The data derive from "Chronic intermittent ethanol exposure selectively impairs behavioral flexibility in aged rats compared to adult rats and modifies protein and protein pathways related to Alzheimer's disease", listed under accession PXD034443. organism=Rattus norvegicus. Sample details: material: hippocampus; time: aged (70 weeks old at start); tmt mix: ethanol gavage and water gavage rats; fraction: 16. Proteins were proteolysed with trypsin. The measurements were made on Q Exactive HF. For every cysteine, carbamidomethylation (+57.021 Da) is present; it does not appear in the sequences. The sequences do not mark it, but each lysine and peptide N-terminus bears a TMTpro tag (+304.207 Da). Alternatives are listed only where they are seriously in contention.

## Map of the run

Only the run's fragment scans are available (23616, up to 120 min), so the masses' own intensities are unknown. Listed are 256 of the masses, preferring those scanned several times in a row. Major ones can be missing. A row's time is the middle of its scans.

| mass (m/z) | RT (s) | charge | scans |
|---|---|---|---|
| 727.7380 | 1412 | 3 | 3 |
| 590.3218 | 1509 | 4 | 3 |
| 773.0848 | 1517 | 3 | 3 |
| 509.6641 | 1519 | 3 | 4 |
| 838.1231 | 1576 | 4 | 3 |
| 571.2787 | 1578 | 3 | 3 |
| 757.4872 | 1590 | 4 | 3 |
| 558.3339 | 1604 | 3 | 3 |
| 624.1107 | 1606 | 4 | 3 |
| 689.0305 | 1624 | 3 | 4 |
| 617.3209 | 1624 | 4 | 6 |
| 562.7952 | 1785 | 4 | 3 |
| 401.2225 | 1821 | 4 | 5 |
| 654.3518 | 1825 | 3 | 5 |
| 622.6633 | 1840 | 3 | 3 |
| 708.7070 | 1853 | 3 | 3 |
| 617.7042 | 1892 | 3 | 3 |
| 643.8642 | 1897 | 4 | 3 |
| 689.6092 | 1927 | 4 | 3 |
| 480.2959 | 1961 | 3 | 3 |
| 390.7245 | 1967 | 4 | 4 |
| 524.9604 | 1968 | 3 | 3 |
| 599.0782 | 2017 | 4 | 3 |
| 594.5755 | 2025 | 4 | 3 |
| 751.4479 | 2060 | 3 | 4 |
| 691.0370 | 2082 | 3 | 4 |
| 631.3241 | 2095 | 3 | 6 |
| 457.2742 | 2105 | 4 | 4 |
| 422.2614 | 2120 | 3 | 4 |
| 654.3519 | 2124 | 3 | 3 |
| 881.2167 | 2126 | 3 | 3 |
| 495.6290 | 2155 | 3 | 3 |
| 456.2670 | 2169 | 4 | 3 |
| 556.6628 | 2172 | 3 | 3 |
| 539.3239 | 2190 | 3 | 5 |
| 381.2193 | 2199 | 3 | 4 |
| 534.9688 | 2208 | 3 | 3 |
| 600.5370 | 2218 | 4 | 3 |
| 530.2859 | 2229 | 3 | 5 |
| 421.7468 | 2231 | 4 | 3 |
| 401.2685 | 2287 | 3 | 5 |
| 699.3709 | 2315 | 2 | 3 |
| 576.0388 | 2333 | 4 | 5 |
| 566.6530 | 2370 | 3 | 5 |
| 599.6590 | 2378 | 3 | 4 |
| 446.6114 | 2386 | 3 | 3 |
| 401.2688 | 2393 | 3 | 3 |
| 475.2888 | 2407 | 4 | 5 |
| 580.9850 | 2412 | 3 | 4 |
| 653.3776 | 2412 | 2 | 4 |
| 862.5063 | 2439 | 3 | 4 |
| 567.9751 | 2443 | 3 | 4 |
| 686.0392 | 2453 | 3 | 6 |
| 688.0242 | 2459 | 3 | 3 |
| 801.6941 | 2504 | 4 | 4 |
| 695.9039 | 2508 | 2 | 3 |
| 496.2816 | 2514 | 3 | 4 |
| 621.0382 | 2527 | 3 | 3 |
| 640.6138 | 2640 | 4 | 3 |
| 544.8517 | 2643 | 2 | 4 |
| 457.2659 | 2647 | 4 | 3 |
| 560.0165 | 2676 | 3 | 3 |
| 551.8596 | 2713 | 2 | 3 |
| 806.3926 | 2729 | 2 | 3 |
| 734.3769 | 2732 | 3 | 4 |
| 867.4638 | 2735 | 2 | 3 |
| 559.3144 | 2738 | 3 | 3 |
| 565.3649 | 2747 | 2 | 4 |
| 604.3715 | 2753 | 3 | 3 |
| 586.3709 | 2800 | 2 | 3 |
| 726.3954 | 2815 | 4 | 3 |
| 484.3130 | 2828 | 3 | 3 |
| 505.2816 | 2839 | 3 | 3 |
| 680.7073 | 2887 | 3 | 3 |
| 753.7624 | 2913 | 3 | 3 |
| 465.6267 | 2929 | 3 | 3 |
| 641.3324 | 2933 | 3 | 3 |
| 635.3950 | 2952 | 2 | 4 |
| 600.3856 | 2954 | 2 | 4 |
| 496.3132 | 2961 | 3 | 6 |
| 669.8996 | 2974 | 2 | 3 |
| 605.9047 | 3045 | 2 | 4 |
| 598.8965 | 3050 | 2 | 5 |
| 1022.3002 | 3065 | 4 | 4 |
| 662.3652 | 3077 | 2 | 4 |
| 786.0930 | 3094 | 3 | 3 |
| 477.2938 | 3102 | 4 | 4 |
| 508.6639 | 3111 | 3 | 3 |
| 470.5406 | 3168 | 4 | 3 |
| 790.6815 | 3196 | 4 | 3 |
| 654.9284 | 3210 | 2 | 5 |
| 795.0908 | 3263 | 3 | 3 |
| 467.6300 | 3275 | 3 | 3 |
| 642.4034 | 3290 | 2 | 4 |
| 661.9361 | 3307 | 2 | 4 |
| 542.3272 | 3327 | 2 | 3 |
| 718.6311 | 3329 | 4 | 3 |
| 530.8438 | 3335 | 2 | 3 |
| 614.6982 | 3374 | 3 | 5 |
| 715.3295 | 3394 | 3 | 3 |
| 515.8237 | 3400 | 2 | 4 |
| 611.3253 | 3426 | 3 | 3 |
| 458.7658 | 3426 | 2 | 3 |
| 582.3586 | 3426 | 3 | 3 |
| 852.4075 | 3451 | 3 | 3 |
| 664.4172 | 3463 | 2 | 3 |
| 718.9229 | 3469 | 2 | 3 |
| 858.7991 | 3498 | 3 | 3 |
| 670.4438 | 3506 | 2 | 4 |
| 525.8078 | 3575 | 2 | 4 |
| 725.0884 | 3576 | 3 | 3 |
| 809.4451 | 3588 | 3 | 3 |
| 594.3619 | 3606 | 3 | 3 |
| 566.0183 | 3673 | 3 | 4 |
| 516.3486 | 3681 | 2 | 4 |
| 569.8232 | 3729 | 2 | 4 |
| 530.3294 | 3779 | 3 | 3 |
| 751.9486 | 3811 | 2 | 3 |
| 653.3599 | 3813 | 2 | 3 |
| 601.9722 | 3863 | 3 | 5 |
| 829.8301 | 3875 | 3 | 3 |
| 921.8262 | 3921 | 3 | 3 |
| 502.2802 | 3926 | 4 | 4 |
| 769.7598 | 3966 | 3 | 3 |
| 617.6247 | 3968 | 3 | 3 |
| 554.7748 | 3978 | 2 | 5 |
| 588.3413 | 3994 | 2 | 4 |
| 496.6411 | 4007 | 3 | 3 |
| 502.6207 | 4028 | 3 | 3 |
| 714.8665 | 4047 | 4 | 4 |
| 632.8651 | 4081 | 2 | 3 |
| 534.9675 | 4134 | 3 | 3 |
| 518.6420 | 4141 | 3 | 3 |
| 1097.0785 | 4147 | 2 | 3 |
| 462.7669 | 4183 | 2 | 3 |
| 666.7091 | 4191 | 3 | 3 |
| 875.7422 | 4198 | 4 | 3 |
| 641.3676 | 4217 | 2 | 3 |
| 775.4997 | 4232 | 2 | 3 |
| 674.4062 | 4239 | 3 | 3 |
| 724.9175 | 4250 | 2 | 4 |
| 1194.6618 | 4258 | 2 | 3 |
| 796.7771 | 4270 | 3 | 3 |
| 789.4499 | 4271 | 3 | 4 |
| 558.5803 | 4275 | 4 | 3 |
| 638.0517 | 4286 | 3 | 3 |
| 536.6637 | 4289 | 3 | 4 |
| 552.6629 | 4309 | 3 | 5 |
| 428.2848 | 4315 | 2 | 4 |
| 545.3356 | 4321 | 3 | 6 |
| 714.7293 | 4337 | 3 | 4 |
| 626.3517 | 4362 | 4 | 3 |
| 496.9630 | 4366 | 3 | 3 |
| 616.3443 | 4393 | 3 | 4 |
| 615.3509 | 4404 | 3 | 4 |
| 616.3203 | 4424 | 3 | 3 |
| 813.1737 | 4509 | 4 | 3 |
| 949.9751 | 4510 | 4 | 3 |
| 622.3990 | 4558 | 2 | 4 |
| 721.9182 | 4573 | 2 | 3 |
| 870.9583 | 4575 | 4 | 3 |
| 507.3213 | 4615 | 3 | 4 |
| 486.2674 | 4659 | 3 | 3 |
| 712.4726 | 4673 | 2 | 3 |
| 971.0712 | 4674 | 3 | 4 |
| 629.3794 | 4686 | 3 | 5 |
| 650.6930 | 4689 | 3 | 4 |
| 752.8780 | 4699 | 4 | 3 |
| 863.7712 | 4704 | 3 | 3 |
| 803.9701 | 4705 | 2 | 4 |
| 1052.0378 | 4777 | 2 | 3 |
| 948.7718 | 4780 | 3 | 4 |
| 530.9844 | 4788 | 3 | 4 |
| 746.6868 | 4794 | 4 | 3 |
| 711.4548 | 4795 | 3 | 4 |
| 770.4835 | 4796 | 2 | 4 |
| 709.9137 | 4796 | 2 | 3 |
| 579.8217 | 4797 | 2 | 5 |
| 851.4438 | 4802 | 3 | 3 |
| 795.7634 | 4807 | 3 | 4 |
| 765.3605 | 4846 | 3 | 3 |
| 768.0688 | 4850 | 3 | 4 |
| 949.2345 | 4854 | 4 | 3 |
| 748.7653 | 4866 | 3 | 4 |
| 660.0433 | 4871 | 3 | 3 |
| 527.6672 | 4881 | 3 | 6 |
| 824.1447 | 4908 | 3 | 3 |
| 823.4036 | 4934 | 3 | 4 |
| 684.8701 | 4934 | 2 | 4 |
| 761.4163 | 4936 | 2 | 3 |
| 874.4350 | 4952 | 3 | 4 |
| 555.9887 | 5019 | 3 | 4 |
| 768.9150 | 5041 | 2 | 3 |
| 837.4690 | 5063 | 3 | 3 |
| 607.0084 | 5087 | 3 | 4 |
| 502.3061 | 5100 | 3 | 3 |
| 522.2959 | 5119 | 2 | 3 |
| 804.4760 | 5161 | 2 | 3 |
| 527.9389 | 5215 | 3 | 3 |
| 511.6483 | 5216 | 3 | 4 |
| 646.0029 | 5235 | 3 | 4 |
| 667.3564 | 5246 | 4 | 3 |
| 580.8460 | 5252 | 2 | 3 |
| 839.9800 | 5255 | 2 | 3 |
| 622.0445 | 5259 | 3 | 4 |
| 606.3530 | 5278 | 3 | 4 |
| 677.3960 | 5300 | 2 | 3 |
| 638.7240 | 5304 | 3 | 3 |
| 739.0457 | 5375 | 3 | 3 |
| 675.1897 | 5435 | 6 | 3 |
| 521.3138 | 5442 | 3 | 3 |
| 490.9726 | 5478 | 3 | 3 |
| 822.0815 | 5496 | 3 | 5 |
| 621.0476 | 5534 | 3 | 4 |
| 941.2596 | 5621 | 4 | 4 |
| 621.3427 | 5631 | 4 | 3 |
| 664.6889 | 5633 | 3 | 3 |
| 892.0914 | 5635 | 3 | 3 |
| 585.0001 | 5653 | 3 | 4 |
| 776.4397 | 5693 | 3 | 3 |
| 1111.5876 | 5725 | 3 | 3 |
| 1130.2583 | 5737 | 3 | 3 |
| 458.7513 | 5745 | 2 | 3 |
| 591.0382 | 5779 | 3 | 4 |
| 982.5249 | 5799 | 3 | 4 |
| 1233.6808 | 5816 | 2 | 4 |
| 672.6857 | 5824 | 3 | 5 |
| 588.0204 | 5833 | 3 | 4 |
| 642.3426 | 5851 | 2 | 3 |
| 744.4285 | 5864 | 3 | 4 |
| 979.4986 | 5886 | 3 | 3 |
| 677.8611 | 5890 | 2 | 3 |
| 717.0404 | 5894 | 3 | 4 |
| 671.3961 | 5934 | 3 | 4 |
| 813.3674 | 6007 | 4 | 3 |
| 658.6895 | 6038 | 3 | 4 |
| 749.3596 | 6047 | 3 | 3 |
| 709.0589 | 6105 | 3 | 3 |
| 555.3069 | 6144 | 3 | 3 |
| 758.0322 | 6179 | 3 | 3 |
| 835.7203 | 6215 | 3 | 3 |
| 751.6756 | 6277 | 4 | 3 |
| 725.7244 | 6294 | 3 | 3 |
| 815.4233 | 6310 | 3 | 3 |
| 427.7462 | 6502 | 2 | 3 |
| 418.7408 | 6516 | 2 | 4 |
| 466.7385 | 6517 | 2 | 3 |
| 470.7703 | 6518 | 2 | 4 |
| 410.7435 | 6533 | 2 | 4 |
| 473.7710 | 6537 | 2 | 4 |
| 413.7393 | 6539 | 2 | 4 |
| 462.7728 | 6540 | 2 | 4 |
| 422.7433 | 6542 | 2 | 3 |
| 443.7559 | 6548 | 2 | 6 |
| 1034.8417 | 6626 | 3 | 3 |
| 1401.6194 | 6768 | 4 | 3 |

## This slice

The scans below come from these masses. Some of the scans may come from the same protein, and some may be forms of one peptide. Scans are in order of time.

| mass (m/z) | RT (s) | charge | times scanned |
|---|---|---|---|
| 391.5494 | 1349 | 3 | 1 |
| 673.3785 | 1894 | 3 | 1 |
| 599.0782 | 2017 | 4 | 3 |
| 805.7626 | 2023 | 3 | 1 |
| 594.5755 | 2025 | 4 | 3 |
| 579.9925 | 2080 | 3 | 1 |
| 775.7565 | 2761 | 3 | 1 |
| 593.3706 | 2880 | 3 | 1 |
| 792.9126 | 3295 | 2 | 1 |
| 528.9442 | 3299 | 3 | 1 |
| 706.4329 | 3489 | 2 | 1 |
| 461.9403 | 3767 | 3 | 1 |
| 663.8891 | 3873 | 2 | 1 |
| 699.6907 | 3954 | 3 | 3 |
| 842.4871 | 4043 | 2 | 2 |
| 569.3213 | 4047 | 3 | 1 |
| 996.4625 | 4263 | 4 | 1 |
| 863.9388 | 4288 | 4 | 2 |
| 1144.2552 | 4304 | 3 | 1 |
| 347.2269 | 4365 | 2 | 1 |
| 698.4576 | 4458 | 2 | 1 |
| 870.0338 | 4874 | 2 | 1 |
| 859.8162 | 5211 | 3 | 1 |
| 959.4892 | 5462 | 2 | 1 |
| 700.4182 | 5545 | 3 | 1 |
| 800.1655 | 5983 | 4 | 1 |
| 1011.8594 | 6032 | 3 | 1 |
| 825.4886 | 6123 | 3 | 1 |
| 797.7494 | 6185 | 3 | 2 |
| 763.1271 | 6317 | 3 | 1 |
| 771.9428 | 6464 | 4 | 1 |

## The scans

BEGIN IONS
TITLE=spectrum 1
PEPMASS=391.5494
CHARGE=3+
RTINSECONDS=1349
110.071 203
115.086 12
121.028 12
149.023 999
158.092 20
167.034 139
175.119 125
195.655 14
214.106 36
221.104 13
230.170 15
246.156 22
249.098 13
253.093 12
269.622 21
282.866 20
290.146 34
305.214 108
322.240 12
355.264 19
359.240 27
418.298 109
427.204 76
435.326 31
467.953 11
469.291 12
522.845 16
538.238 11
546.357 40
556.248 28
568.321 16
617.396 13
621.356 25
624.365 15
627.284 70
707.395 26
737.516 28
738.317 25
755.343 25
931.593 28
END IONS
Top hit: LQAEHDR
Assignment confidence: confident, 99%
Peak assignments:
* 110.071 = immonium H
* 175.119 = y1
* 418.298 = b1
* 305.214 = whole tag
* 427.204 = y3
* 627.284 = y5
* 546.357 = b2
* 214.106 = y3(2+)
* 290.146 = y2
* 556.248 = y4
* 755.343 = y6
* 738.317 = y6-NH3
* 269.622 = y4-H2O(2+)
* 158.092 = y1-NH3
* 617.396 = b3
* 538.238 = y4-H2O

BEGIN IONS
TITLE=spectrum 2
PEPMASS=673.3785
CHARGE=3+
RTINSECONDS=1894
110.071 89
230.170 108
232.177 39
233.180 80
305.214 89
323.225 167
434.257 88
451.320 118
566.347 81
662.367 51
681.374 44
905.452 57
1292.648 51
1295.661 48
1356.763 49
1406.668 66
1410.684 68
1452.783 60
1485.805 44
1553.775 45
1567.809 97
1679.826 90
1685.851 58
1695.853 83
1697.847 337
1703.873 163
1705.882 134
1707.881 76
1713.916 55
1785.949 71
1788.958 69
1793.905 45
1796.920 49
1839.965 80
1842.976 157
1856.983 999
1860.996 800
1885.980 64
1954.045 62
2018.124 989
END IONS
Top hit: EVENEKN[+0.9840]DK
Assignment confidence: fairly confident, 90%
Peak assignments:
* 2018.124 = p
* 451.320 = y1
* 1567.809 = b8
* 305.214 = whole tag
* 434.257 = b1
* 566.347 = y2
* 1452.783 = b7
* 905.452 = b5
* 662.367 = b3
* 1356.763 = y6
* 681.374 = y3
* 1485.805 = y7

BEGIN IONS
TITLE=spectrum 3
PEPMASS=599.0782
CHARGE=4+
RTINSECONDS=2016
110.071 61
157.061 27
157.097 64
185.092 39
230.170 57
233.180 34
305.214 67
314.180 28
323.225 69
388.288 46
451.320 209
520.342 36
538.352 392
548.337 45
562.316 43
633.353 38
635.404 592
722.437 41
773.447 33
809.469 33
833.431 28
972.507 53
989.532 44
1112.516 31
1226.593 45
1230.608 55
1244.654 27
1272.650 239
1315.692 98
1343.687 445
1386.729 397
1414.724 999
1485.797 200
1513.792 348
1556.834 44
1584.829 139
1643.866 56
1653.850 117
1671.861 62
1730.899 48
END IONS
Top hit: GEAAAERPGEAAVASSPSK
Assignment confidence: confident, 99%
Peak assignments:
* 1414.724 = b12
* 635.404 = y3
* 1343.687 = b11
* 1386.729 = a12
* 538.352 = y2
* 1513.792 = b13
* 1272.650 = b10
* 451.320 = y1
* 1485.797 = a13
* 1584.829 = b14
* 1653.850 = b15-H2O
* 1315.692 = a11
* 305.214 = whole tag
* 157.097 = internal-SP-CO
* 1671.861 = b15
* 1643.866 = a15
* 972.507 = b7-NH3
* 1556.834 = a14
* 989.532 = b7
* 562.316 = b3
* 722.437 = y4
* 185.092 = internal-SP
* 633.353 = b4
* 520.342 = y2-H2O
* 809.469 = y5
* 833.431 = b6
* 1244.654 = a10

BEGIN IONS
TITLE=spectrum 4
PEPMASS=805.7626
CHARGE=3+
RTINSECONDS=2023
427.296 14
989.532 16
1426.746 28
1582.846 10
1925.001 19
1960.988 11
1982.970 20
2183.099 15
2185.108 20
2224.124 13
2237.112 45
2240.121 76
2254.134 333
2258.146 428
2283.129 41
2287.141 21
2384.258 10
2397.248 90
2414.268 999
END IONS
Top hit: GEAAAERPGEAAVASSPSK and a sodium ion in place of a proton (+21.982 Da), position not fixed by the fragments
Assignment confidence: tentative, 40%
Peak assignments:
* 1426.746 = y12
* 1925.001 = y17
* 989.532 = b7
* 1582.846 = y13

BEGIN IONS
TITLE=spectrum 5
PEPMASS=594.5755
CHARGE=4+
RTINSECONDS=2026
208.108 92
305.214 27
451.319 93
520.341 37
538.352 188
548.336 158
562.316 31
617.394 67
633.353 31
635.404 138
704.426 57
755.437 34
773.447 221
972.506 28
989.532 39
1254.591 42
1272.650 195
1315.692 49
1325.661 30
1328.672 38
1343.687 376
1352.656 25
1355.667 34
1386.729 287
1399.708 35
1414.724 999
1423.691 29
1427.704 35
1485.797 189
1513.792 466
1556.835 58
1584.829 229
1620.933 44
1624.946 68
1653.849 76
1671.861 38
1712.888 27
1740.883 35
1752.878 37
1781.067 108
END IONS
Top hit: no reliable match

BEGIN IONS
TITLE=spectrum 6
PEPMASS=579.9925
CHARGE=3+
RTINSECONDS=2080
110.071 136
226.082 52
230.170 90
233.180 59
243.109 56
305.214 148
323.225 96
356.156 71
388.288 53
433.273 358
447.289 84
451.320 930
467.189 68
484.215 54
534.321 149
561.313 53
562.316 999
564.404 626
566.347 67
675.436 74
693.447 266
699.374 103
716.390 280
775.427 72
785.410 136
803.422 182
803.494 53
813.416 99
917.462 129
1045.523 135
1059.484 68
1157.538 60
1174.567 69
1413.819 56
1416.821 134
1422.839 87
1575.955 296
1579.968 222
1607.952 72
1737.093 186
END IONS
Top hit: QEPGSNQEIK
Assignment confidence: confident, 99%
Peak assignments:
* 562.316 = b2
* 451.320 = y1
* 564.404 = y2
* 433.273 = b1
* 716.390 = b4
* 693.447 = y3
* 803.422 = b5
* 534.321 = a2
* 305.214 = whole tag
* 785.410 = b5-H2O
* 1045.523 = b7
* 917.462 = b6
* 675.436 = y3-H2O
* 775.427 = a5
* 356.156 = internal-PGSN
* 1174.567 = b8
* 1157.538 = b8-NH3
* 243.109 = internal-NQ
* 484.215 = internal-PGSNQ
* 803.494 = y4-H2O

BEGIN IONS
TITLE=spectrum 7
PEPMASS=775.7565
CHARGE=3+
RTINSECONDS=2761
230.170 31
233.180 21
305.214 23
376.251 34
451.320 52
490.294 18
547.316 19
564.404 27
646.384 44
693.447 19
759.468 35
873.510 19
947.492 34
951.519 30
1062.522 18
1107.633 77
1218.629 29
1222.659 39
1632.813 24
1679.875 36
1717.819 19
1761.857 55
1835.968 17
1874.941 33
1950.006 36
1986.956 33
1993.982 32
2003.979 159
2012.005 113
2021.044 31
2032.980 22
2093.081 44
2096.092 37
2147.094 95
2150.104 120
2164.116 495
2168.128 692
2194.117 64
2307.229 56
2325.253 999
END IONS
Top hit: ANGVLNTEDREEEIK
Assignment confidence: confident, 99%
Peak assignments:
* 2325.253 = p
* 1107.633 = y6
* 1761.857 = b13
* 451.320 = y1
* 646.384 = b4
* 1222.659 = y7
* 1679.875 = y11
* 1950.006 = y14
* 759.468 = b5
* 376.251 = b1
* 1874.941 = b14
* 1218.629 = b9
* 564.404 = y2
* 1632.813 = b12
* 305.214 = whole tag
* 547.316 = b3
* 693.447 = y3
* 873.510 = b6
* 490.294 = b2
* 1835.968 = y13

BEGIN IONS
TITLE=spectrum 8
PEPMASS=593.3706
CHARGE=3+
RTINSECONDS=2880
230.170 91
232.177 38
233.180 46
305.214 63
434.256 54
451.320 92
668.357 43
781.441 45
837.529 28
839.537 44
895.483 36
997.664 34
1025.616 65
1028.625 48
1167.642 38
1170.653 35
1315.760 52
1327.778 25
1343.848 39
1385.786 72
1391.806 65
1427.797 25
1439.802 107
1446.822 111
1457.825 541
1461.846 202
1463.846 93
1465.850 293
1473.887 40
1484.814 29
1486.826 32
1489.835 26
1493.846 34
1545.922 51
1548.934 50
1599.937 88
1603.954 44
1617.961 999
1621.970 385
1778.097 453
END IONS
Top hit: ESFLNKK
Assignment confidence: fairly confident, 90%
Peak assignments:
* 1778.097 = p
* 451.320 = y1
* 305.214 = whole tag
* 434.256 = b1
* 781.441 = b4
* 668.357 = b3
* 895.483 = b5
* 997.664 = y3
* 1327.778 = b6

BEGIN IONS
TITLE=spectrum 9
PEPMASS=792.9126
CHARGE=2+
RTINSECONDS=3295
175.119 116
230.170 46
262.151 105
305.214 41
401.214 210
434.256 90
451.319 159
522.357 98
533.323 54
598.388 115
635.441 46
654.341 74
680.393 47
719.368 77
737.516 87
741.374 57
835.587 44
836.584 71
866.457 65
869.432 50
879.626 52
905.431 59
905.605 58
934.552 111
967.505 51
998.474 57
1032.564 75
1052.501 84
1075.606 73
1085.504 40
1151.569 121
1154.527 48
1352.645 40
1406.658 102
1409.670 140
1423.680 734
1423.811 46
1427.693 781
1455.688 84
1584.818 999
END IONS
Top hit: EVFGETLNESR
Assignment confidence: confident, 99%
Peak assignments:
* 1584.818 = p
* 1151.569 = y10
* 175.119 = y1
* 262.151 = y2
* 434.256 = b1
* 1052.501 = y9
* 719.368 = y6
* 866.457 = b5
* 905.431 = y8
* 533.323 = b2
* 967.505 = b6
* 680.393 = b3
* 305.214 = whole tag

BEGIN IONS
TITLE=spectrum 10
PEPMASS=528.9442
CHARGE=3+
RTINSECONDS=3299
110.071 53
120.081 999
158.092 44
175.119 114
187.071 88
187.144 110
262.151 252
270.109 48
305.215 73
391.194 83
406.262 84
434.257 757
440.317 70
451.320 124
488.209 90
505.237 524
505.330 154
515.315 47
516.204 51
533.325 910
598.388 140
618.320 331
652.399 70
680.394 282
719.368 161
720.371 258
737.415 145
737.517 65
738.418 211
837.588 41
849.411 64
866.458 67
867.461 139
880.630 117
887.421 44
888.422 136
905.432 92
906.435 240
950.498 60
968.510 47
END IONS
Same neutral mass as scan 9, in a different charge state and at about the same time. The peaks in common include that scan's b1, b2, b3, b5, y1, y2, y6 and y8.
Top hit: EVFGETLNESR
Assignment confidence: confident, 99%
Peak assignments:
* 120.081 = immonium F
* 533.325 = b2
* 434.257 = b1
* 505.237 = y4
* 618.320 = y5
* 680.394 = b3
* 262.151 = y2
* 719.368 = y6
* 505.330 = a2
* 737.415 = b4
* 175.119 = y1
* 905.432 = y8
* 488.209 = y4-NH3
* 187.071 = internal-GE
* 406.262 = a1
* 391.194 = y3
* 305.215 = whole tag
* 652.399 = a3
* 866.458 = b5
* 515.315 = b2-H2O
* 887.421 = y8-H2O
* 158.092 = y1-NH3

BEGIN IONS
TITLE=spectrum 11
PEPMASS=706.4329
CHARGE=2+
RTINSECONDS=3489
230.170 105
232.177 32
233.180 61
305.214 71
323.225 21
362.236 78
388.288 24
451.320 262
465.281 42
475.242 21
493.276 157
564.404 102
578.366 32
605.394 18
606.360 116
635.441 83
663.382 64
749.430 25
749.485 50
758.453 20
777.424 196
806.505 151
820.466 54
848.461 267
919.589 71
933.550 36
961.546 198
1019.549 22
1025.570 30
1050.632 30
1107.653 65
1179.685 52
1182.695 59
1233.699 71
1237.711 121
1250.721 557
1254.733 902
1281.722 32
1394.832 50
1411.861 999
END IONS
Top hit: GMLGNAIK
Assignment confidence: confident, 99%
Peak assignments:
* 1411.861 = p
* 848.461 = b6
* 451.320 = y1
* 961.546 = b7
* 777.424 = b5
* 493.276 = b2
* 806.505 = y5
* 606.360 = b3
* 564.404 = y2
* 635.441 = y3
* 362.236 = b1
* 305.214 = whole tag
* 919.589 = y6
* 663.382 = b4
* 820.466 = a6
* 749.485 = y4
* 465.281 = a2
* 933.550 = a7
* 578.366 = a3
* 1050.632 = y7
* 749.430 = a5

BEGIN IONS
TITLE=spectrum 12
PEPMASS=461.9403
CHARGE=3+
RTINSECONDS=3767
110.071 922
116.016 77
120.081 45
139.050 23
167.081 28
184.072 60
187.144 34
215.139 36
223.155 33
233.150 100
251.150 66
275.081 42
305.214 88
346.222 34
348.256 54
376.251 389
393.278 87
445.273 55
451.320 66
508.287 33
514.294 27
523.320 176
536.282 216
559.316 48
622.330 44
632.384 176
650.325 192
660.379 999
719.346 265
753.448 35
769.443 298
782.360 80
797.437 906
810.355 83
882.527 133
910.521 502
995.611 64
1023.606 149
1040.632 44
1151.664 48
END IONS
Top hit: AFHHLLQTL
Assignment confidence: confident, 99%
Peak assignments:
* 660.379 = b3
* 110.071 = immonium H
* 797.437 = b4
* 910.521 = b5
* 376.251 = b1
* 769.443 = a4
* 632.384 = a3
* 523.320 = b2
* 1023.606 = b6
* 882.527 = a5
* 233.150 = y2
* 305.214 = whole tag
* 251.150 = internal-HL
* 995.611 = a6
* 348.256 = a1
* 1151.664 = b7
* 120.081 = immonium F
* 215.139 = y2-H2O
* 223.155 = internal-HL-CO

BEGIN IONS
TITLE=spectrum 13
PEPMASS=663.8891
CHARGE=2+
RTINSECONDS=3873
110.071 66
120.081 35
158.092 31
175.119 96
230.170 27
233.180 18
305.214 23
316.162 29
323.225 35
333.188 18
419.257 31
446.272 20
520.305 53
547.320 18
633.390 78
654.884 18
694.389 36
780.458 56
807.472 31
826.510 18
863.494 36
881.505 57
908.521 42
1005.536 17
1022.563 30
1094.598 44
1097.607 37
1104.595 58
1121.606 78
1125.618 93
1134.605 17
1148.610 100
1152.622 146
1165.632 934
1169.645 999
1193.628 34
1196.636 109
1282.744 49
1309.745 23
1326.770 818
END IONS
Top hit: NTIFTLGTR
Assignment confidence: confident, 99%
Peak assignments:
* 1326.770 = p
* 175.119 = y1
* 633.390 = b3
* 881.505 = b5
* 780.458 = b4
* 520.305 = b2
* 908.521 = y8
* 694.389 = y6
* 863.494 = b5-H2O
* 120.081 = immonium F
* 807.472 = y7
* 419.257 = b1
* 158.092 = y1-NH3
* 316.162 = y3-NH3
* 305.214 = whole tag
* 446.272 = y4
* 547.320 = y5
* 654.884 = p-H2O(2+)
* 333.188 = y3

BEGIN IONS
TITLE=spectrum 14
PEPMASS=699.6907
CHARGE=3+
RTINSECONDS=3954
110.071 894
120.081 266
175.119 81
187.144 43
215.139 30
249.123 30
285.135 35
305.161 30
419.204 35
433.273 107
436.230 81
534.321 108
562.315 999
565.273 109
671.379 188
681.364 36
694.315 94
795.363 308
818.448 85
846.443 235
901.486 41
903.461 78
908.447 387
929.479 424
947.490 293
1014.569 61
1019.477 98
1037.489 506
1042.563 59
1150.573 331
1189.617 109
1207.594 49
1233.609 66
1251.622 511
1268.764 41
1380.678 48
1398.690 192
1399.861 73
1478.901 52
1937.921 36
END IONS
Top hit: GAEHFTIELTEENFR
Assignment confidence: confident, 99%
Peak assignments:
* 562.315 = b3
* 110.071 = immonium H
* 1251.622 = y10
* 1037.489 = y8
* 929.479 = b6-H2O
* 908.447 = y7
* 1150.573 = y9
* 795.363 = y6
* 947.490 = b6
* 120.081 = immonium F
* 846.443 = b5
* 1398.690 = y11
* 565.273 = y4
* 1189.617 = b8
* 534.321 = a3
* 433.273 = b2
* 1019.477 = y8-H2O
* 694.315 = y5
* 818.448 = a5
* 175.119 = y1
* 436.230 = y3
* 1233.609 = y10-H2O
* 1042.563 = b7-H2O
* 1380.678 = y11-H2O
* 187.144 = internal-TI-CO
* 681.364 = b4-H2O
* 285.135 = internal-HF
* 419.204 = y3-NH3
* 215.139 = internal-TI
* 305.161 = y2-NH3
* 249.123 = internal-FT

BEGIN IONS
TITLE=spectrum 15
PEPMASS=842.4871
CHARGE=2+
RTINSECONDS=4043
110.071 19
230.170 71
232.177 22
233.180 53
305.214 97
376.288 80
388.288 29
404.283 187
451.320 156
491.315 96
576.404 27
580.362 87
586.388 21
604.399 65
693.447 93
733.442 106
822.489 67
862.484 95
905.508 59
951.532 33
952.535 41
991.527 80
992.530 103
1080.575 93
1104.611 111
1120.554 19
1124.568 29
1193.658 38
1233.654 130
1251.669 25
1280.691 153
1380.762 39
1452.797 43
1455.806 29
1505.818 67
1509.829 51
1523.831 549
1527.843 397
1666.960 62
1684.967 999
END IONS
Top hit: VSIEEELEK
Assignment confidence: confident, 99%
Peak assignments:
* 404.283 = b1
* 451.320 = y1
* 1280.691 = y8
* 1233.654 = b8
* 1104.611 = b7
* 733.442 = b4
* 305.214 = whole tag
* 491.315 = b2
* 862.484 = b5
* 1080.575 = y6
* 693.447 = y3
* 580.362 = y2
* 991.527 = b6
* 376.288 = a1
* 822.489 = y4
* 604.399 = b3
* 1193.658 = y7
* 951.532 = y5
* 576.404 = a3
* 586.388 = b3-H2O

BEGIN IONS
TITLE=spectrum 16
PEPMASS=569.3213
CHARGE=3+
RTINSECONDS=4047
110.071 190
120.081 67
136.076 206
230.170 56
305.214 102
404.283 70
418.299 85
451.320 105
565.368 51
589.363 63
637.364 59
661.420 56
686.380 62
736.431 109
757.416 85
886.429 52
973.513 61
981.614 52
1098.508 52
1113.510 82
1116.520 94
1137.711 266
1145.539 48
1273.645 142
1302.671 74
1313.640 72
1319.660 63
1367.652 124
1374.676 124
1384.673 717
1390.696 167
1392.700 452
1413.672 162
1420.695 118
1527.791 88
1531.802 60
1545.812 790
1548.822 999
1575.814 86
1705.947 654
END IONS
Top hit: no reliable match

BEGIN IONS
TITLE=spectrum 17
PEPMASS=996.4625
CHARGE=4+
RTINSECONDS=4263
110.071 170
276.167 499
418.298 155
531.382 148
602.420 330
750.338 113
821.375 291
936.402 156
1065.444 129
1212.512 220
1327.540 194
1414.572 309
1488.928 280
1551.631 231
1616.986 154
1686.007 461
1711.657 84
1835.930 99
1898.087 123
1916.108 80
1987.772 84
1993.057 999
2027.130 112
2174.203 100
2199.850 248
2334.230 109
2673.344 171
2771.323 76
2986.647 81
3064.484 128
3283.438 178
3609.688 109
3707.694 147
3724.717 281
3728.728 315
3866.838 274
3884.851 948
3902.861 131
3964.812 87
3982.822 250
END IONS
Top hit: LLAPEEVKQS[+79.9663]PDEFCHSDFEDASQGSDTR
Assignment confidence: confident, 98%
Peak assignments:
* 276.167 = y2
* 1686.007 = b10-H3PO4
* 602.420 = b3
* 1414.572 = y13
* 821.375 = y8
* 1488.928 = b8
* 3982.822 = p
* 2199.850 = y19
* 1551.631 = y14
* 1212.512 = y11
* 1327.540 = y12
* 3283.438 = y26-H3PO4
* 2673.344 = b18-H3PO4
* 110.071 = immonium H
* 936.402 = y9
* 418.298 = b1
* 1616.986 = b9
* 531.382 = b2
* 3707.694 = b27
* 1065.444 = y10
* 3064.484 = b21-H3PO4
* 1898.087 = b12-H3PO4
* 750.338 = y7
* 2027.130 = b13-H3PO4
* 3609.688 = b27-H3PO4
* 2334.230 = b15-H3PO4
* 2174.203 = b14-H3PO4
* 1711.657 = y15
* 1987.772 = y17
* 2771.323 = b18

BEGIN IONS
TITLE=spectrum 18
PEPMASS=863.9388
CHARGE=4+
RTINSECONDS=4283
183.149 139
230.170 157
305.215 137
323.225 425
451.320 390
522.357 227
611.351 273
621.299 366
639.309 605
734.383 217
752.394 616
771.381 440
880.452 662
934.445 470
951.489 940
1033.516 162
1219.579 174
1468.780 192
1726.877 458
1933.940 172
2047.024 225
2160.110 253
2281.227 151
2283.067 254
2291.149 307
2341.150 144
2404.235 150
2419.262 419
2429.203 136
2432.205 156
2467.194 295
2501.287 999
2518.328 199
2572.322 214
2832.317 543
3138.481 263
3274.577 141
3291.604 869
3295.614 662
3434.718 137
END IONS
Top hit: DEFTNTCPSDKEVEIAYSDVAK and a sodium ion in place of a proton (+21.982 Da), position not fixed by the fragments
Assignment confidence: tentative, 40%
Peak assignments:
* 2832.317 = b19
* 1726.877 = p(2+)
* 451.320 = y1
* 2467.194 = b16
* 2283.067 = b14
* 522.357 = y2
* 2281.227 = y15
* 305.215 = whole tag

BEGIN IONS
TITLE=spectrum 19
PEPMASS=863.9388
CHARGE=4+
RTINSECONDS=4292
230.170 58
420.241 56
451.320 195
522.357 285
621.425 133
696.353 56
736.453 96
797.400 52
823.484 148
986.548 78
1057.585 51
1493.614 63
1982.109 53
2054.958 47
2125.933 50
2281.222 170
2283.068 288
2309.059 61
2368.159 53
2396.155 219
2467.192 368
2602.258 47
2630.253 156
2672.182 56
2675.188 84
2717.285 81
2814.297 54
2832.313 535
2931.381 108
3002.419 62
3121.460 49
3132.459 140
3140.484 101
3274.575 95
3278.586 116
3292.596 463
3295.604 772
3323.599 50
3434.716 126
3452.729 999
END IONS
Top hit: DEFTNTCPSDKEVEIAYSDVAK, carrying a sodium ion in place of a proton (+21.982 Da) at an undetermined site
Assignment confidence: fairly confident, 90%
Peak assignments:
* 3452.729 = p
* 2832.313 = b19
* 2467.192 = b16
* 2283.068 = b14
* 522.357 = y2
* 2396.155 = b15
* 451.320 = y1
* 2281.222 = y15
* 2630.253 = b17
* 823.484 = y5
* 621.425 = y3
* 2931.381 = b20
* 736.453 = y4
* 2717.285 = b18
* 986.548 = y6
* 3002.419 = b21
* 696.353 = b3
* 420.241 = b1
* 2814.297 = b19-H2O
* 1982.109 = y12
* 2368.159 = a15
* 797.400 = b4
* 1057.585 = y7
* 2602.258 = a17
* 2054.958 = b12

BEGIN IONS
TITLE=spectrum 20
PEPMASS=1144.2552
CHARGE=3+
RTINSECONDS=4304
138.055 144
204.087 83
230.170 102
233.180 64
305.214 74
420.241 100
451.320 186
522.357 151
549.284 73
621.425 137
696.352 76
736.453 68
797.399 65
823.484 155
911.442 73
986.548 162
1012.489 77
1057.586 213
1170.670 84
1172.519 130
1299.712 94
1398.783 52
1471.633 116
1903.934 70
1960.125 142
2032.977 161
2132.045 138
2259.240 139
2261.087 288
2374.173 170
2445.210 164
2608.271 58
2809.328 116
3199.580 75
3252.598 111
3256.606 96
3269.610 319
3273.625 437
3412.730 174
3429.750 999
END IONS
Relative to scan 19, this peptide measures about 21.98 Da lighter. Recurring here: scan 19's b4, y1, y2, y3, y4, y5, y6 and y7. Moved by the same mass: scan 19's b12 to 2032.977, b14 to 2261.087, b15 to 2374.173, b16 to 2445.210, b17 to 2608.271.
Top hit: DEFTNTCPSDKEVEIAYSDVAK
Assignment confidence: confident, 99%
Peak assignments:
* 2261.087 = b14
* 1057.586 = y7
* 451.320 = y1
* 2374.173 = b15
* 2445.210 = b16
* 986.548 = y6
* 2032.977 = b12
* 823.484 = y5
* 522.357 = y2
* 1960.125 = y12
* 2259.240 = y15
* 2132.045 = b13
* 621.425 = y3
* 1172.519 = b7
* 1471.633 = b10
* 420.241 = b1
* 1299.712 = y9
* 1170.670 = y8
* 1012.489 = b6
* 696.352 = b3
* 305.214 = whole tag
* 549.284 = b2
* 911.442 = b5
* 1903.934 = b11
* 736.453 = y4
* 797.399 = b4
* 2608.271 = b17
* 1398.783 = y10

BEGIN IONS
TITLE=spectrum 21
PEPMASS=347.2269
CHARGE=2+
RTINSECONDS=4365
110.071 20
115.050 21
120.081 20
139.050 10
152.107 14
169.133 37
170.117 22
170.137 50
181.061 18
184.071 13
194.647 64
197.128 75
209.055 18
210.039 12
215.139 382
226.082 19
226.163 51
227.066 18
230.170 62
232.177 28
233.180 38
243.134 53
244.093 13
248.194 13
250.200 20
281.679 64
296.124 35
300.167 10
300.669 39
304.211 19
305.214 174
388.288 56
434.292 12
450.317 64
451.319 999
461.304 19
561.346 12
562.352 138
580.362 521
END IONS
Top hit: no reliable match

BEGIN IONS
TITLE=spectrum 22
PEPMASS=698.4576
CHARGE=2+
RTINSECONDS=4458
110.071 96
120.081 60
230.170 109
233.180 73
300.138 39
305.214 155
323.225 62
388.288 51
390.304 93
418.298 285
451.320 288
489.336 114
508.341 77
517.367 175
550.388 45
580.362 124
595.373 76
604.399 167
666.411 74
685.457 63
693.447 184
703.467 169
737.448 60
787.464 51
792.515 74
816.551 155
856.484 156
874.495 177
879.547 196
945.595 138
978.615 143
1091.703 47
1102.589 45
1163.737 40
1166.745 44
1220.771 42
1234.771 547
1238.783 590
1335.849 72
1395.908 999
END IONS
Top hit: LVSVLEK
Assignment confidence: confident, 99%
Peak assignments:
* 1395.908 = p
* 451.320 = y1
* 418.298 = b1
* 879.547 = y5
* 693.447 = y3
* 517.367 = b2
* 703.467 = b4
* 604.399 = b3
* 816.551 = b5
* 305.214 = whole tag
* 978.615 = y6
* 945.595 = b6
* 580.362 = y2
* 390.304 = a1
* 792.515 = y4
* 685.457 = b4-H2O

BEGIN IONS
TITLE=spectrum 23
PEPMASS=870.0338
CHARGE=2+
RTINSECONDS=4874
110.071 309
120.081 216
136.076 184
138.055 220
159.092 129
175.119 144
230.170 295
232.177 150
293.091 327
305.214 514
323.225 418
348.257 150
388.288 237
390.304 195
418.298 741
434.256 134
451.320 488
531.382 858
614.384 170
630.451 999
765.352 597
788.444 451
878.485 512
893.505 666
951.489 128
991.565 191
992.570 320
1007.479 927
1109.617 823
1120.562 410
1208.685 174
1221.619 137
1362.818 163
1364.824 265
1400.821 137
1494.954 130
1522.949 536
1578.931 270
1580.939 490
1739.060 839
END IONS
Top hit: LIVPSEFKPT
Assignment confidence: tentative, 60%
Peak assignments:
* 630.451 = b3
* 531.382 = b2
* 1739.060 = p
* 1109.617 = y7
* 418.298 = b1
* 893.505 = internal-PSEFK
* 1522.949 = b8
* 305.214 = whole tag
* 120.081 = immonium F
* 390.304 = a1
* 1208.685 = y8
* 1494.954 = a8

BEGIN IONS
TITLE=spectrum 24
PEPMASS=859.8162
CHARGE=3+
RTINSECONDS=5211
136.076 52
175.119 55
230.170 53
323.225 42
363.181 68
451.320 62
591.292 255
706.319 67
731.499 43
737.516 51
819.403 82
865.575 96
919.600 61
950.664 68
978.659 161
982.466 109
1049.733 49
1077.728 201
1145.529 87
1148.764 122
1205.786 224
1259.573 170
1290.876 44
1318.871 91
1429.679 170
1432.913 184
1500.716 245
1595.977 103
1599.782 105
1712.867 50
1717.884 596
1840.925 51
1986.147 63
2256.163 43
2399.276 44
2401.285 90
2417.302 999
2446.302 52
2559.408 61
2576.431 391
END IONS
Top hit: KQLVAGINYYLDVEMGR
Assignment confidence: confident, 99%
Peak assignments:
* 591.292 = y5
* 1500.716 = y13
* 1205.786 = b6
* 1077.728 = b4
* 1432.913 = b8
* 1259.573 = y10
* 1429.679 = y12
* 978.659 = b3
* 1148.764 = b5
* 982.466 = y8
* 1599.782 = y14
* 1595.977 = b9
* 865.575 = b2
* 1318.871 = b7
* 1145.529 = y9
* 819.403 = y7
* 950.664 = a3
* 363.181 = y3
* 706.319 = y6
* 175.119 = y1
* 136.076 = immonium Y
* 737.516 = b1
* 1840.925 = y16
* 1712.867 = y15
* 1049.733 = a4
* 1290.876 = a7

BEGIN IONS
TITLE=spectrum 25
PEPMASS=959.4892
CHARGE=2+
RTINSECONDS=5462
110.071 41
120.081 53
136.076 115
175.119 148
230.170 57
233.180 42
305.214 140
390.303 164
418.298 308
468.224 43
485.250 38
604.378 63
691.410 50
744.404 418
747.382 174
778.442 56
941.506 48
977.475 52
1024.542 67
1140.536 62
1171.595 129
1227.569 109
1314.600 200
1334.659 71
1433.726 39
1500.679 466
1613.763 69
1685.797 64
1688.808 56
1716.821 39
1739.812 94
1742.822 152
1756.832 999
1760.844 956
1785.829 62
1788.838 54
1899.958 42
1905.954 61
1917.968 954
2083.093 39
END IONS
Top hit: IWSSYTEYVFYR
Assignment confidence: confident, 99%
Peak assignments:
* 1917.968 = p
* 1500.679 = y11
* 418.298 = b1
* 1314.600 = y10
* 747.382 = y5
* 390.303 = a1
* 175.119 = y1
* 305.214 = whole tag
* 1171.595 = b7
* 136.076 = immonium Y
* 1227.569 = y9
* 1334.659 = b8
* 1024.542 = b6-H2O
* 604.378 = b2
* 1140.536 = y8
* 778.442 = b4
* 120.081 = immonium F
* 977.475 = y7
* 691.410 = b3
* 941.506 = b5
* 468.224 = y3-NH3
* 1433.726 = b9
* 485.250 = y3

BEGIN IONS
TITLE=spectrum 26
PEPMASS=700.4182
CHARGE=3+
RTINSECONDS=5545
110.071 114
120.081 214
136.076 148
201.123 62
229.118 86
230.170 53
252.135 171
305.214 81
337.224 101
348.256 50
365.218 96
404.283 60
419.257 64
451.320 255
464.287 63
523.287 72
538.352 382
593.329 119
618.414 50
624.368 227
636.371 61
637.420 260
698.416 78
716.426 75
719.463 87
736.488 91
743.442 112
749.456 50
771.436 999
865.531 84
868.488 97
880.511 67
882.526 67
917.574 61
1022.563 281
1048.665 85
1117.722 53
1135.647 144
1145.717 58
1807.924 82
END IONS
Top hit: VGYFPPGIVEVVSK
Assignment confidence: confident, 99%
Peak assignments:
* 771.436 = b4
* 538.352 = y2
* 1022.563 = b7
* 637.420 = y3
* 451.320 = y1
* 624.368 = b3
* 120.081 = immonium F
* 252.135 = internal-PPG
* 136.076 = immonium Y
* 1135.647 = b8
* 593.329 = internal-PPGIVE
* 743.442 = a4
* 868.488 = b5
* 365.218 = internal-PPGI
* 736.488 = y4
* 719.463 = y4-NH3
* 229.118 = internal-VE
* 865.531 = y5
* 305.214 = whole tag
* 464.287 = internal-PPGIV
* 201.123 = internal-VE-CO
* 404.283 = b1

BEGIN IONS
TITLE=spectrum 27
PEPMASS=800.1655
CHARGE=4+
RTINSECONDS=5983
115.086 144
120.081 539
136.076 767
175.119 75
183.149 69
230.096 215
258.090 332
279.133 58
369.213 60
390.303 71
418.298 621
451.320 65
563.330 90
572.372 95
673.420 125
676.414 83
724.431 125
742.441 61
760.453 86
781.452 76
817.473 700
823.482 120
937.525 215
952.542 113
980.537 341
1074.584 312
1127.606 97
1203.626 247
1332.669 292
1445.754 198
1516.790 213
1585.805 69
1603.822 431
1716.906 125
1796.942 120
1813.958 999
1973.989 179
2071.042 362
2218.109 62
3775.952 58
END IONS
Top hit: LPGTSGYFPCPLSALEEHNFLFQLR
Assignment confidence: confident, 99%
Peak assignments:
* 1813.958 = y15
* 136.076 = immonium Y
* 817.473 = b6
* 418.298 = b1
* 120.081 = immonium F
* 1603.822 = y13
* 2071.042 = y17
* 980.537 = b7
* 258.090 = internal-PC
* 1074.584 = y8
* 1332.669 = y10
* 1203.626 = y9
* 937.525 = y7
* 230.096 = internal-PC-CO
* 1516.790 = y12
* 1445.754 = y11
* 1973.989 = y16
* 673.420 = b4
* 1716.906 = y14
* 823.482 = y6
* 1796.942 = y15-NH3
* 952.542 = a7
* 1127.606 = b8
* 572.372 = b3
* 563.330 = y4
* 760.453 = b5
* 676.414 = y5
* 175.119 = y1
* 390.303 = a1
* 1585.805 = y13-H2O
* 2218.109 = y18
* 742.441 = b5-H2O
* 369.213 = internal-PLSA

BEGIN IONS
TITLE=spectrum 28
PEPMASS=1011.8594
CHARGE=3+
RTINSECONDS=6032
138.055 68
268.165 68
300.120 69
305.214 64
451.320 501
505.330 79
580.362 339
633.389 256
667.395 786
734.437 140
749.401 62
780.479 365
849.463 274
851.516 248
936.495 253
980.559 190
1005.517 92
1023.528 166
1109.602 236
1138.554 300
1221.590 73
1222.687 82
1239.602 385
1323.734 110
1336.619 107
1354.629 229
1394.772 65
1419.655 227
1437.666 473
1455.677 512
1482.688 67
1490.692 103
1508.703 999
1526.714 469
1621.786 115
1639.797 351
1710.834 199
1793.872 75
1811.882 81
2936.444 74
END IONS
Top hit: SLQTDSSN[+0.9840]TDTALATLEEALSEK
Assignment confidence: confident, 99%
Peak assignments:
* 1508.703 = b12-H2O
* 667.395 = y3
* 1455.677 = b11
* 451.320 = y1
* 1437.666 = b11-H2O
* 1526.714 = b12
* 1239.602 = b9
* 780.479 = y4
* 1639.797 = b13
* 580.362 = y2
* 1138.554 = b8
* 849.463 = b5
* 633.389 = b3
* 936.495 = b6
* 851.516 = y5
* 1109.602 = y7
* 1354.629 = b10
* 1710.834 = b14
* 980.559 = y6
* 1023.528 = b7
* 734.437 = b4
* 1621.786 = b13-H2O
* 1323.734 = y9
* 1336.619 = b10-H2O
* 1005.517 = b7-H2O
* 1222.687 = y8
* 1811.882 = b15
* 505.330 = b2
* 1793.872 = b15-H2O
* 1221.590 = b9-H2O
* 1394.772 = y10
* 305.214 = whole tag

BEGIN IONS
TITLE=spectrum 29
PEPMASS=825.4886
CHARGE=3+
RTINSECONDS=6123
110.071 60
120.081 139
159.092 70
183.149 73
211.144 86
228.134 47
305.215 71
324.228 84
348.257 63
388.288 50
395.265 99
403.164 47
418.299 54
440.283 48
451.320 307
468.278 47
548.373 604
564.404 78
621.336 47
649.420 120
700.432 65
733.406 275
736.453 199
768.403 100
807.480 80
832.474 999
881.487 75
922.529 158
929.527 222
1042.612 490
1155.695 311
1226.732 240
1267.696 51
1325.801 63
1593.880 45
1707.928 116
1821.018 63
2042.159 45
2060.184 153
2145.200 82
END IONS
Top hit: EGLEVPLIAVVQWSTPK
Assignment confidence: confident, 99%
Peak assignments:
* 832.474 = b5
* 548.373 = y2
* 1042.612 = b7
* 1155.695 = b8
* 451.320 = y1
* 733.406 = b4
* 1226.732 = b9
* 929.527 = b6
* 736.453 = y4
* 922.529 = y5
* 649.420 = y3
* 395.265 = internal-PLIA
* 211.144 = internal-PL
* 324.228 = internal-PLI
* 183.149 = internal-PL-CO
* 305.215 = whole tag
* 159.092 = immonium W
* 1325.801 = b10
* 228.134 = internal-VQ

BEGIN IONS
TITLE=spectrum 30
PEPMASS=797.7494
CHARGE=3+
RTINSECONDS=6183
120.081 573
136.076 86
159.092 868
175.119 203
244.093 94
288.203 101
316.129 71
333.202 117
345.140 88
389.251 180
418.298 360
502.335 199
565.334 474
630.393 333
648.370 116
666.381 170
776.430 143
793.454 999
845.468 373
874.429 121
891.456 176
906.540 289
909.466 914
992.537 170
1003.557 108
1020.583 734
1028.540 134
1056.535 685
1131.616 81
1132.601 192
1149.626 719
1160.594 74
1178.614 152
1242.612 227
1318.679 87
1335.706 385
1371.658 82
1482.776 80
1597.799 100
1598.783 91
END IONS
Top hit: LM[+15.9949]TQDFWENLYQLTLR
Assignment confidence: confident, 99%
Peak assignments:
* 793.454 = y6
* 909.466 = b5
* 159.092 = immonium W
* 1020.583 = y8
* 1149.626 = y9
* 1056.535 = b6
* 120.081 = immonium F
* 565.334 = b2
* 1335.706 = y10
* 845.468 = b5-CH4SO
* 418.298 = b1
* 630.393 = y5
* 906.540 = y7
* 1242.612 = b7
* 175.119 = y1
* 502.335 = y4
* 1132.601 = y9-NH3
* 389.251 = y3
* 891.456 = b5-H2O
* 992.537 = b6-CH4SO
* 666.381 = b3
* 1178.614 = b7-CH4SO
* 776.430 = b4-H2O
* 1028.540 = a6
* 648.370 = b3-H2O
* 1003.557 = y8-NH3
* 288.203 = y2
* 1597.799 = y12
* 244.093 = internal-QD
* 1598.783 = b10
* 345.140 = internal-TQD
* 1318.679 = y10-NH3
* 136.076 = immonium Y
* 1371.658 = b8
* 1131.616 = y9-H2O
* 1482.776 = y11
* 316.129 = internal-WE

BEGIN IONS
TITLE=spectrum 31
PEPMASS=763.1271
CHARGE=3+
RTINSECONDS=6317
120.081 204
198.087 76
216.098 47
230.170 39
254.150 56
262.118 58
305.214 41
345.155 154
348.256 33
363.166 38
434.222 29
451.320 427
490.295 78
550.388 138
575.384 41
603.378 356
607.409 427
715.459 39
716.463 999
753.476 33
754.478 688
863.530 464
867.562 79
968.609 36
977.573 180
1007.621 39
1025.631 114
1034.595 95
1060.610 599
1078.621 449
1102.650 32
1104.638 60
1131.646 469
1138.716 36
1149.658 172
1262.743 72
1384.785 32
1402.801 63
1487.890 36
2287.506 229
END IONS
Top hit: ANIIFNTALGTIFGVK
Assignment confidence: confident, 99%
Peak assignments:
* 716.463 = b4
* 754.478 = y4
* 1060.610 = b7-H2O
* 1131.646 = b8-H2O
* 863.530 = b5
* 1078.621 = b7
* 607.409 = y3
* 451.320 = y1
* 603.378 = b3
* 120.081 = immonium F
* 977.573 = b6
* 1149.658 = b8
* 345.155 = internal-FNT-H2O
* 550.388 = y2
* 1025.631 = y7
* 867.562 = y5
* 490.295 = b2
* 198.087 = internal-NT-H2O
* 1262.743 = b9
* 1402.801 = b11-H2O
* 262.118 = internal-FN
* 216.098 = internal-NT
* 305.214 = whole tag
* 575.384 = a3
* 1007.621 = y7-H2O
* 363.166 = internal-FNT
* 968.609 = y6
* 1138.716 = y8
* 348.256 = a1

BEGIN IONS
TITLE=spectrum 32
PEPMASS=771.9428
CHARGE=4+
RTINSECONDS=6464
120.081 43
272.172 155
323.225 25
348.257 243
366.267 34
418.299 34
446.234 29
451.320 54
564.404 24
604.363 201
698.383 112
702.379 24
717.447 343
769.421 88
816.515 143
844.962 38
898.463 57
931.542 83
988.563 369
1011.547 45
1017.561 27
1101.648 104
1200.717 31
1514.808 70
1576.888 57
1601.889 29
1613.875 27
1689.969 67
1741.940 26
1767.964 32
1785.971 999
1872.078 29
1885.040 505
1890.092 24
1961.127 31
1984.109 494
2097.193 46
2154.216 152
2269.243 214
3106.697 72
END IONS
Top hit: unknown

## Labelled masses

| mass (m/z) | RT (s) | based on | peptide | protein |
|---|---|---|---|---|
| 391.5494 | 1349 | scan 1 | LQAEHDR | Erc2 |
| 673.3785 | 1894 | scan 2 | EVENEKN[+0.9840]DK | Erc2 (or a close relative) |
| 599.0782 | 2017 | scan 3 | GEAAAERPGEAAVASSPSK | Marcks |
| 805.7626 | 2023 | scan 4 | GEAAAERPGEAAVASSPSK, carrying a sodium ion in place of a proton (+21.982 Da) at an undetermined site (only a guess) | Marcks, if the peptide is right |
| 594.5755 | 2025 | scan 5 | unassigned | - |
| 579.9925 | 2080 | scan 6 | QEPGSNQEIK | Gpx4 |
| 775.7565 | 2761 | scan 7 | ANGVLNTEDREEEIK | Erc2 |
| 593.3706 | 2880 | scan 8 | ESFLNKK | Erc2 |
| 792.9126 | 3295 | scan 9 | EVFGETLNESR | Kctd16 |
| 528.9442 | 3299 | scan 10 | EVFGETLNESR | Kctd16 |
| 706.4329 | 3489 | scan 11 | GMLGNAIK | Gpx4 |
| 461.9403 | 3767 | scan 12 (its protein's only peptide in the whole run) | AFHHLLQTL | Serpina1 (rests on one peptide) |
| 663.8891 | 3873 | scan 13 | NTIFTLGTR | Vps52 |
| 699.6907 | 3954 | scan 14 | GAEHFTIELTEENFR | Erc2 |
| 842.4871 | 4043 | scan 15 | VSIEEELEK | Kctd16 |
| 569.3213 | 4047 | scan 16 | unassigned | - |
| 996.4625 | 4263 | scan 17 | LLAPEEVKQS[+79.9663]PDEFCHSDFEDASQGSDTR | Kctd16 |
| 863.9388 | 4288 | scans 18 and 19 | DEFTNTCPSDKEVEIAYSDVAK with a sodium ion in place of a proton (+21.982 Da); the site is not settled | Clic4 |
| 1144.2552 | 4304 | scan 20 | DEFTNTCPSDKEVEIAYSDVAK | Clic4 |
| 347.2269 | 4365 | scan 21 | unassigned | - |
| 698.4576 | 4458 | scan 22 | LVSVLEK | Tax1bp1 |
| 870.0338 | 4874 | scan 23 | LIVPSEFKPT (uncertain) | Slc4a4, if the peptide is right |
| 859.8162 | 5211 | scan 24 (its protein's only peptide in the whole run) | KQLVAGINYYLDVEMGR | Cst3 (rests on one peptide) |
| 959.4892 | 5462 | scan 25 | IWSSYTEYVFYR | Kctd16 |
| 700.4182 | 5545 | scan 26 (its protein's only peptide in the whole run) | VGYFPPGIVEVVSK | Caskin2 (rests on one peptide) |
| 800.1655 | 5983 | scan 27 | LPGTSGYFPCPLSALEEHNFLFQLR | Trappc14 |
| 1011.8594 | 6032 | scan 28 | SLQTDSSN[+0.9840]TDTALATLEEALSEK | Erc2 |
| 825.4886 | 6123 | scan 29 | EGLEVPLIAVVQWSTPK | Trappc14 |
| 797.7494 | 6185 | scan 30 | LM[+15.9949]TQDFWENLYQLTLR | Scn2a (or a close relative) |
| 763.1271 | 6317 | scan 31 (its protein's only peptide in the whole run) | ANIIFNTALGTIFGVK | Sqor (rests on one peptide) |
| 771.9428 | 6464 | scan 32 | unassigned | - |

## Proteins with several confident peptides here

- Scans 1, 2, 7, 8, 14 and 28: 6 peptides of ERC protein 2 (Erc2, Q8K3M6). These scans cover residues 250-264, 266-272, 406-420, 503-509, 571-593 and 735-743 of its 957 residues. 1 of the peptides could also come from a close relative.
- Scans 6 and 11: 2 peptides of Phospholipid hydroperoxide glutathione peroxidase (Gpx4, P36970). These scans cover residues 108-117 and 155-162 of its 197 residues.
- Scans 9, 10, 15, 17 and 25: 4 peptides of Potassium channel tetramerization domain containing 16 (Kctd16, A0ABK0M5I7). These scans cover residues 121-149, 203-213, 267-278 and 388-396 of its 427 residues.
- Scans 27 and 29: 2 peptides of Trafficking protein particle complex subunit 14 (Trappc14, A0A0G2KAX2). These scans cover residues 296-320 and 331-347 of its 580 residues.